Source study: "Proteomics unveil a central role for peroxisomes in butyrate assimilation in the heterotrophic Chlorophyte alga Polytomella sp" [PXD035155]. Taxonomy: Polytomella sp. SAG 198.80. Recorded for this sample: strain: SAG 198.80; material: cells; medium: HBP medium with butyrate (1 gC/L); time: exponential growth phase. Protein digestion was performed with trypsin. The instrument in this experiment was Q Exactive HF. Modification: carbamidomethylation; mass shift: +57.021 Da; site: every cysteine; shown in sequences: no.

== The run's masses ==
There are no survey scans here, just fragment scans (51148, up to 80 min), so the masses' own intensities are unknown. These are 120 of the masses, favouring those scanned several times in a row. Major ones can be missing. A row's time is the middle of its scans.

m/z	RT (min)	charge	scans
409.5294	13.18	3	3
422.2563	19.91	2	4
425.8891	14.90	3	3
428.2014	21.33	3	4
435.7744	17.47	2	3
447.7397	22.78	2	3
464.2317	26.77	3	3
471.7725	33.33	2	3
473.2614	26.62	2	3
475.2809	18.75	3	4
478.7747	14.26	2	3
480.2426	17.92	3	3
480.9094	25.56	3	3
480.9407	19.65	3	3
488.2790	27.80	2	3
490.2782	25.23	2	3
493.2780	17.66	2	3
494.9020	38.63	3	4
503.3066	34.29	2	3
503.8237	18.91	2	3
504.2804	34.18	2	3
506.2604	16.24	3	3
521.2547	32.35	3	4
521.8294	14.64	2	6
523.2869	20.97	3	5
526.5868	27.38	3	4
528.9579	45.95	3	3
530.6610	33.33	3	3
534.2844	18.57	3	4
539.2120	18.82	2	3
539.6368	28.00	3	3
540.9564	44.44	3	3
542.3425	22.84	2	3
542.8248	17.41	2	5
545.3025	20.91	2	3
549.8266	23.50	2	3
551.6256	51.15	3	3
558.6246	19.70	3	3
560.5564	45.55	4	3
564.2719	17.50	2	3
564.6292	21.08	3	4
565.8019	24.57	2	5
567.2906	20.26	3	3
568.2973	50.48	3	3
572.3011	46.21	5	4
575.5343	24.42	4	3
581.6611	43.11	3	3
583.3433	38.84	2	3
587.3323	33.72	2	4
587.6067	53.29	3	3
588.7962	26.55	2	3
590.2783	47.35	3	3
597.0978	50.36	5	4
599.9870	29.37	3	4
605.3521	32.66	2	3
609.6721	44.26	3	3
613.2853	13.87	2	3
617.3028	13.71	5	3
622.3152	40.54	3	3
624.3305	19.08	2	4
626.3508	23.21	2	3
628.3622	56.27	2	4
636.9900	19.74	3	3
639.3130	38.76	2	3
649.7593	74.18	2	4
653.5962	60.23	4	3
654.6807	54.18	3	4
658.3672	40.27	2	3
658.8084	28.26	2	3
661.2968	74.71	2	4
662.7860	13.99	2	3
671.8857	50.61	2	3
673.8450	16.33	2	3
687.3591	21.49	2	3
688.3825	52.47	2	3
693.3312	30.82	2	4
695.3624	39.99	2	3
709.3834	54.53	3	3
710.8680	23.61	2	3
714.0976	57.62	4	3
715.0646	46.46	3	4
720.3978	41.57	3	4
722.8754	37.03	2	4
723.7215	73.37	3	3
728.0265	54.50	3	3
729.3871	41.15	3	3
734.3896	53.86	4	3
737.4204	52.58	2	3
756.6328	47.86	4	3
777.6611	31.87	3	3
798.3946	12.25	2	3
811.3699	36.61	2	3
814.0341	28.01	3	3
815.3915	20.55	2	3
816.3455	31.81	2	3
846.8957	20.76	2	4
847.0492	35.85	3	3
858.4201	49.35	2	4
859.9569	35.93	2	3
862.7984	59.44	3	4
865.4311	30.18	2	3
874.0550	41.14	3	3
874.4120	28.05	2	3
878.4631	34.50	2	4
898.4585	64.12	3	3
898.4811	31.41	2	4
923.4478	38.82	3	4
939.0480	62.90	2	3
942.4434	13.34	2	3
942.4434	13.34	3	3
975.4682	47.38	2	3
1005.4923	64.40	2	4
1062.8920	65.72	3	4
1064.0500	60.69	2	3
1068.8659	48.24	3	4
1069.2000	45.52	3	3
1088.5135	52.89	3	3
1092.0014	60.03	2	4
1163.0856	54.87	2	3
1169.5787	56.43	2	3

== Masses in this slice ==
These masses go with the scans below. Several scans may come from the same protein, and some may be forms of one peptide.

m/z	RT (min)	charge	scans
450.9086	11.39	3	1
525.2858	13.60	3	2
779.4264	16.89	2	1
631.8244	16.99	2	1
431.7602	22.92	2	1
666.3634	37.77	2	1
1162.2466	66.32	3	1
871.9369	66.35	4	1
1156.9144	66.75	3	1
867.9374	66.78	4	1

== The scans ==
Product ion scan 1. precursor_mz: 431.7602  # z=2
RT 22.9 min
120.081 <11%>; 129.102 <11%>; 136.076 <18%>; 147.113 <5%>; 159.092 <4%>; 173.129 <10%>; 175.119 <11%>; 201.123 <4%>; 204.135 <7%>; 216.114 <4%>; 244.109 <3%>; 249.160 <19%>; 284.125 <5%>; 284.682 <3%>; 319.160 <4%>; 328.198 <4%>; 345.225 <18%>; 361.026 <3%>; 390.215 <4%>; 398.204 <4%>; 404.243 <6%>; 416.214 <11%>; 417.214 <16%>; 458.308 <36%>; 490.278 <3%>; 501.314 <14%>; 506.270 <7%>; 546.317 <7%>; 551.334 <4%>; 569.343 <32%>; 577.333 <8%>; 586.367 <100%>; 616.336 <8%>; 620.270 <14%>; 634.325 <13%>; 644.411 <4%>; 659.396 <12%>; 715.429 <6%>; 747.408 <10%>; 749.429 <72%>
Interpretation: LYQIGLR [confident]
Source protein: ABC transmembrane type-1 domain-containing protein (PPAR00522_LOCUS7135, A0A7S0YDM0, Polytomella parva)
Peak identities:
175.119,y1
345.225,y3
458.308,y4
586.367,y5
749.429,y6
328.198,y3-NH3
569.343,y5-NH3
249.160,a2
136.076,imm Y

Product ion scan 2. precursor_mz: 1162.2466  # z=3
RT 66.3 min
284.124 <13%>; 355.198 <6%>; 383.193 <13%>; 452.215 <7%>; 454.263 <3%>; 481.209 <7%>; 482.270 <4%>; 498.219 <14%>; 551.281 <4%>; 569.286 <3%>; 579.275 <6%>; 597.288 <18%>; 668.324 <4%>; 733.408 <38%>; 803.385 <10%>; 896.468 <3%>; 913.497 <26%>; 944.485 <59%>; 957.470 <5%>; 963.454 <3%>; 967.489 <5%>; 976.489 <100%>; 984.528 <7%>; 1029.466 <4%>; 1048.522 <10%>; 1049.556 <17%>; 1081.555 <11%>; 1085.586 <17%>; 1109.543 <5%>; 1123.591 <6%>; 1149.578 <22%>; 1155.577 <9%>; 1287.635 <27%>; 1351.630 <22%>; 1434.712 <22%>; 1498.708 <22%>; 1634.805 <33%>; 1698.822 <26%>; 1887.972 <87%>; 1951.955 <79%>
Interpretation: DVPDAVVDAFFFPIPGVSLFSDTAPM[+15.9949]PPVHQR [probable]
Source protein: 3-hydroxyisobutyryl-CoA hydrolase (PPAR00522_LOCUS14719, A0A7S0YNW8, Polytomella parva)
Peak identities:
733.408,y6
1048.522,y9
1149.578,y10
1351.630,y12
1498.708,y13
1698.822,y15
1951.955,y18
976.489,y18++
1081.555,y20++
498.219,b5
597.288,b6
913.497,y8-CH4SO
984.528,y9-CH4SO
1085.586,y10-CH4SO
1287.635,y12-CH4SO
1434.712,y13-CH4SO
1887.972,y18-CH4SO
944.485,y18-CH4SO++
967.489,y18-H2O++
1049.556,y20-CH4SO++
579.275,b6-H2O
284.124,internal-PDA
383.193,internal-VPDA
454.263,internal-PGVSL
481.209,internal-DAFF

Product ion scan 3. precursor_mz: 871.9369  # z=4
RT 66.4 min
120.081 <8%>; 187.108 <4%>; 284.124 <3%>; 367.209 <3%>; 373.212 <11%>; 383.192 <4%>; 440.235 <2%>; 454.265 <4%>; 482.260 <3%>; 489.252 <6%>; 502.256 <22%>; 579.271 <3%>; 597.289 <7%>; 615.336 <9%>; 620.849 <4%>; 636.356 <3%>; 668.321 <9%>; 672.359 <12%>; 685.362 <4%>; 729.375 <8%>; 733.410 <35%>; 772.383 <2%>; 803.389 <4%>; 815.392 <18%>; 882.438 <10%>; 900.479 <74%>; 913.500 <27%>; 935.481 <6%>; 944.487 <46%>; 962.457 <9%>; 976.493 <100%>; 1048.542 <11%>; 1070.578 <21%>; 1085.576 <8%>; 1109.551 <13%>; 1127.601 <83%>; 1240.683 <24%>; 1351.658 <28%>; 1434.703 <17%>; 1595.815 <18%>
Same neutral mass as scan 2, in a different charge state and at about the same time. Shared peaks include that scan's b6, y6, y9, y12 and y18++.
Interpretation: DVPDAVVDAFFFPIPGVSLFSDTAPM[+15.9949]PPVHQR [probable]
Source protein: 3-hydroxyisobutyryl-CoA hydrolase (PPAR00522_LOCUS14719, A0A7S0YNW8, Polytomella parva)
Peak identities:
440.235,y3
636.356,y5
733.410,y6
367.209,y6++
489.252,y8++
1048.542,y9
1351.658,y12
976.493,y18++
597.289,b6
882.438,b9
913.500,y8-CH4SO
944.487,y18-CH4SO++
579.271,b6-H2O
187.108,a2
284.124,internal-PDA
383.192,internal-VPDA
454.265,internal-PGVSL
482.260,internal-PDAVV
120.081,imm F

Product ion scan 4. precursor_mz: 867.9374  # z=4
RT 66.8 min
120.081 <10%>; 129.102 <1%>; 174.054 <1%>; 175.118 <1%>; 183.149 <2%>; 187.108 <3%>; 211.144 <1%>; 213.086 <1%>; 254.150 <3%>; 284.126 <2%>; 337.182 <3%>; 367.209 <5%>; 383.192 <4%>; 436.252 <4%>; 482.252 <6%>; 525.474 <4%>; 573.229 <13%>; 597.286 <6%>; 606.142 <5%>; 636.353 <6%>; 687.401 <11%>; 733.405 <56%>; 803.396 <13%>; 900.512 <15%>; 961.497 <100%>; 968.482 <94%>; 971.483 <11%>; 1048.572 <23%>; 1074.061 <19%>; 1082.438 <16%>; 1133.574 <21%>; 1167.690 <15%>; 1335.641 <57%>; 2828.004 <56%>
Relative to scan 2, this peptide measures about 16.00 Da lighter. Shared peaks include scan 2's b6 and y6. Moved by the same mass, divided by the ion's charge: scan 2's y10 to 1133.574, y12 to 1335.641, y18++ to 968.482.
Interpretation: DVPDAVVDAFFFPIPGVSLFSDTAPMPPVHQR [probable]
Source protein: 3-hydroxyisobutyryl-CoA hydrolase (PPAR00522_LOCUS14719, A0A7S0YNW8, Polytomella parva)
Peak identities:
175.118,y1
636.353,y5
733.405,y6
367.209,y6++
961.497,y8
1133.574,y10
1335.641,y12
968.482,y18++
597.286,b6
187.108,a2
183.149,internal-PI-CO
211.144,internal-PI
213.086,internal-PD
254.150,internal-PGV
383.192,internal-VPDA
120.081,imm F

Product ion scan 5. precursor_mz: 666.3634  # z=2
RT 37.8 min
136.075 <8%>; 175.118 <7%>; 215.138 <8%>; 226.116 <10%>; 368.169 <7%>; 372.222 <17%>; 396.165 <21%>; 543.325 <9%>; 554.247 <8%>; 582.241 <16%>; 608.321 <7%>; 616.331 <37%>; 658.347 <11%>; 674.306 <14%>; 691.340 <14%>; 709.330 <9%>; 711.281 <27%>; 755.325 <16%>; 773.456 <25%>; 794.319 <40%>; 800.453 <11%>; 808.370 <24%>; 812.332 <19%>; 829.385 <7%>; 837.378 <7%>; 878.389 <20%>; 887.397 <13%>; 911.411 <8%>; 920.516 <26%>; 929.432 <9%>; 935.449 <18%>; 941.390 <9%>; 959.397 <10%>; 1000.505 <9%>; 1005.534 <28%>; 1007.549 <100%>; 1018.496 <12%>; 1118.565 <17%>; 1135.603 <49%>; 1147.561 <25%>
Interpretation: VPQSFSGLVELR [probable]
Source protein: ABC transmembrane type-1 domain-containing protein (PPAR00522_LOCUS7135, A0A7S0YDM0, Polytomella parva)
Peak identities:
175.118,y1
773.456,y7
920.516,y8
1007.549,y9
1135.603,y10
608.321,y11-NH3++

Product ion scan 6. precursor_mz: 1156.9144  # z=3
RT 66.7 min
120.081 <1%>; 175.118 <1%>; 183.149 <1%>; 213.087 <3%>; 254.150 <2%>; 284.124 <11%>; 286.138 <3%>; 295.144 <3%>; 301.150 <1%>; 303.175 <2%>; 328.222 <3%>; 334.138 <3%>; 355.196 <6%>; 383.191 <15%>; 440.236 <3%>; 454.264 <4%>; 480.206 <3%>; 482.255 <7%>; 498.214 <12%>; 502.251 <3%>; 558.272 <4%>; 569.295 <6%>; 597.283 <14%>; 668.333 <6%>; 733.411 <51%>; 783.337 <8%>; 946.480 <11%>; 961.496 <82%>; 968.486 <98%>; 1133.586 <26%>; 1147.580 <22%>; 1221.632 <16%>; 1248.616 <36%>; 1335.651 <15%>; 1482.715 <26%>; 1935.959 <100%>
The same neutral mass as scan 4, at another charge and at about the same time. Recurring here: scan 4's b6, y1, y6, y8, y10, y12 and y18++.
Interpretation: DVPDAVVDAFFFPIPGVSLFSDTAPMPPVHQR [probable]
Source protein: 3-hydroxyisobutyryl-CoA hydrolase (PPAR00522_LOCUS14719, A0A7S0YNW8, Polytomella parva)
Peak identities:
175.118,y1
303.175,y2
440.236,y3
733.411,y6
961.496,y8
1133.586,y10
1248.616,y11
1335.651,y12
668.333,y12++
1482.715,y13
1935.959,y18
968.486,y18++
498.214,b5
597.283,b6
480.206,b5-H2O
569.295,a6
213.087,internal-PD
254.150,internal-PGV
284.124,internal-PDA
286.138,internal-DAV
295.144,internal-FF
334.138,internal-DAF
383.191,internal-VPDA
454.264,internal-PGVSL
120.081,imm F

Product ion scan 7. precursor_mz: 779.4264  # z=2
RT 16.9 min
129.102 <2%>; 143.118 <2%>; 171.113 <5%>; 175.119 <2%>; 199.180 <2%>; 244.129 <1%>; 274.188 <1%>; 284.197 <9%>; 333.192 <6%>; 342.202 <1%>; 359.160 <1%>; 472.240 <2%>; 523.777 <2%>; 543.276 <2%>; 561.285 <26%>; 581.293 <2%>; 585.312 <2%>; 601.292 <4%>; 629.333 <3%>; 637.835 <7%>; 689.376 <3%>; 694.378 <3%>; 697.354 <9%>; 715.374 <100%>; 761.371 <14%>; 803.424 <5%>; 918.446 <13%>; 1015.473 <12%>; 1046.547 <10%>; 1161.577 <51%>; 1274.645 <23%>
Interpretation: AVLIDKDNKPMWK [confident]
Source protein: 3-hydroxyisobutyryl-CoA hydrolase (PPAR00522_LOCUS14719, A0A7S0YNW8, Polytomella parva)
Peak identities:
333.192,y2
561.285,y4
689.376,y5
803.424,y6
918.446,y7
1046.547,y8
523.777,y8++
1161.577,y9
581.293,y9++
1274.645,y10
637.835,y10++
694.378,y11++
171.113,b2
284.197,b3
129.102,y1-H2O
543.276,y4-H2O
143.118,a2
244.129,internal-DK
342.202,internal-LID
472.240,internal-IDKD

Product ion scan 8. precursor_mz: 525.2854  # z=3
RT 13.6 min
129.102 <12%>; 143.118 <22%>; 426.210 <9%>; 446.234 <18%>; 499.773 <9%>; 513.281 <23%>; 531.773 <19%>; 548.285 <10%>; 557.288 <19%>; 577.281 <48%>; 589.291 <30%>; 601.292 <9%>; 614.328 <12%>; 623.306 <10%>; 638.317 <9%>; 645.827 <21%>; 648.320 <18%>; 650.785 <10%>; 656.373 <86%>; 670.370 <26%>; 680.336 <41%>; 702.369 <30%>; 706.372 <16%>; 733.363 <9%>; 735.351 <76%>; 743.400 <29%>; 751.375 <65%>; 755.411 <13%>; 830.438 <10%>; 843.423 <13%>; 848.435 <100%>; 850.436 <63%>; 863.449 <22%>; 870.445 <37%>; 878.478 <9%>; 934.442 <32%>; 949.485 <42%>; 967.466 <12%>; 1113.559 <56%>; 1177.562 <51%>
Against scan 7, this peptide measures about 16.00 Da heavier. Moved by the same mass, divided by the ion's charge: scan 7's y4 to 577.281, y7 to 934.442, y8++ to 531.773, y9 to 1177.562, y9++ to 589.291.
Interpretation: AVLIDKDNKPM[+15.9949]WK [confident]
Source protein: 3-hydroxyisobutyryl-CoA hydrolase (PPAR00522_LOCUS14719, A0A7S0YNW8, Polytomella parva)
Peak identities:
577.281,y4
934.442,y7
531.773,y8++
1177.562,y9
589.291,y9++
645.827,y10++
702.369,y11++
129.102,y1-H2O
513.281,y4-CH4SO
870.445,y7-CH4SO
499.773,y8-CH4SO++
1113.559,y9-CH4SO
557.288,y9-CH4SO++
670.370,y11-CH4SO++
143.118,a2
Likely also present: VTLSTEGVDK [z=2] - y6 648.320, y7 735.351, y8 848.435, y9 949.485

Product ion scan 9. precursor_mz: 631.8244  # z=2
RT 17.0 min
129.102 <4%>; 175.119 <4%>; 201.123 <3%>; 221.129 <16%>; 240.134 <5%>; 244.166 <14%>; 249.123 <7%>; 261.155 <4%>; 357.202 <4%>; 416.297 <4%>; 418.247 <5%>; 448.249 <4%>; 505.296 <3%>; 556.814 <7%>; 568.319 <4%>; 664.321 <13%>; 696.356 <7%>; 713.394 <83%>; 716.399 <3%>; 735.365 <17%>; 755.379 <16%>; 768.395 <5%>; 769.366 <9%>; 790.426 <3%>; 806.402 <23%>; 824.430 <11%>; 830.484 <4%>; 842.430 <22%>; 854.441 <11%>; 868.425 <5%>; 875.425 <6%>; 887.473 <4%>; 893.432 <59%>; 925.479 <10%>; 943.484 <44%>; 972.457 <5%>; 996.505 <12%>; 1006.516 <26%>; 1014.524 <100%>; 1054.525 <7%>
Interpretation: TFATEPQEIAR [confident]
Source protein: ABC transmembrane type-1 domain-containing protein (PPAR00522_LOCUS7135, A0A7S0YDM0, Polytomella parva)
Peak identities:
175.119,y1
713.394,y6
357.202,y6++
842.430,y7
943.484,y8
1014.524,y9
249.123,b2
824.430,y7-H2O
925.479,y8-H2O
996.505,y9-H2O
221.129,a2
Likely also present: GTVLSAASESVSR [z=2] - y4 448.249, y6 664.321, y7 735.365, y8 806.402, y9 893.432, y10 1006.516

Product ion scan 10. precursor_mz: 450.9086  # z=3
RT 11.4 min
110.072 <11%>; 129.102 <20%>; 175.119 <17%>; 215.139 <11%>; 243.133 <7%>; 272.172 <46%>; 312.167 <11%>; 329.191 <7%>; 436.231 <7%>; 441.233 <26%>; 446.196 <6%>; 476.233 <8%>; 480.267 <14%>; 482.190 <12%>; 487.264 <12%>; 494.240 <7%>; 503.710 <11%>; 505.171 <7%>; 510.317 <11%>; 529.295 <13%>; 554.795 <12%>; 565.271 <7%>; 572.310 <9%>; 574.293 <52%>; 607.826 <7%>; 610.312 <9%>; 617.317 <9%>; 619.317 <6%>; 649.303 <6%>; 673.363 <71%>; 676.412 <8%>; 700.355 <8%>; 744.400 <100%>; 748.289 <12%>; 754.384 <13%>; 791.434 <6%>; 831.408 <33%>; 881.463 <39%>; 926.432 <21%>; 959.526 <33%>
Interpretation: LEAGVHAVSGTPGR [confident]
Source protein: RNA helicase (PPAR00522_LOCUS17444, A0A7S0VFM7, Polytomella parva)
Peak identities:
175.119,y1
329.191,y3
487.264,y5
574.293,y6
673.363,y7
744.400,y8
881.463,y9
441.233,y9++
554.795,y12++
619.317,y13++
243.133,b2
312.167,y3-NH3
610.312,y13-H2O++
215.139,a2
110.072,imm H

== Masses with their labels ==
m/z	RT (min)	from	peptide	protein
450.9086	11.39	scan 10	LEAGVHAVSGTPGR	RNA helicase (A0A7S0VFM7)
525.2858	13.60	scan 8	AVLIDKDNKPM[+15.9949]WK	3-hydroxyisobutyryl-CoA hydrolase (A0A7S0YNW8)
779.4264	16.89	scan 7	AVLIDKDNKPMWK	3-hydroxyisobutyryl-CoA hydrolase (A0A7S0YNW8)
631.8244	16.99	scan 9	TFATEPQEIAR	ABC transmembrane type-1 domain-containing protein (A0A7S0YDM0)
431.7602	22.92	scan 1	LYQIGLR	ABC transmembrane type-1 domain-containing protein (A0A7S0YDM0)
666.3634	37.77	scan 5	VPQSFSGLVELR	ABC transmembrane type-1 domain-containing protein (A0A7S0YDM0)
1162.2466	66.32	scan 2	DVPDAVVDAFFFPIPGVSLFSDTAPM[+15.9949]PPVHQR	3-hydroxyisobutyryl-CoA hydrolase (A0A7S0YNW8)
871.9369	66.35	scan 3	DVPDAVVDAFFFPIPGVSLFSDTAPM[+15.9949]PPVHQR	3-hydroxyisobutyryl-CoA hydrolase (A0A7S0YNW8)
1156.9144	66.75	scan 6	DVPDAVVDAFFFPIPGVSLFSDTAPMPPVHQR	3-hydroxyisobutyryl-CoA hydrolase (A0A7S0YNW8)
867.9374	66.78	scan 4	DVPDAVVDAFFFPIPGVSLFSDTAPMPPVHQR	3-hydroxyisobutyryl-CoA hydrolase (A0A7S0YNW8)

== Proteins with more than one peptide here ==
- Scans 1, 5 and 9: 3 peptides of ABC transmembrane type-1 domain-containing protein (PPAR00522_LOCUS7135, A0A7S0YDM0, Polytomella parva). These scans cover residues 310-320, 328-334 and 426-437 of its 531 residues.
- Scans 2, 3, 4, 6, 7 and 8: 2 peptides of 3-hydroxyisobutyryl-CoA hydrolase (PPAR00522_LOCUS14719, A0A7S0YNW8, Polytomella parva). These scans cover residues 346-358 and 364-395 of its 419 residues.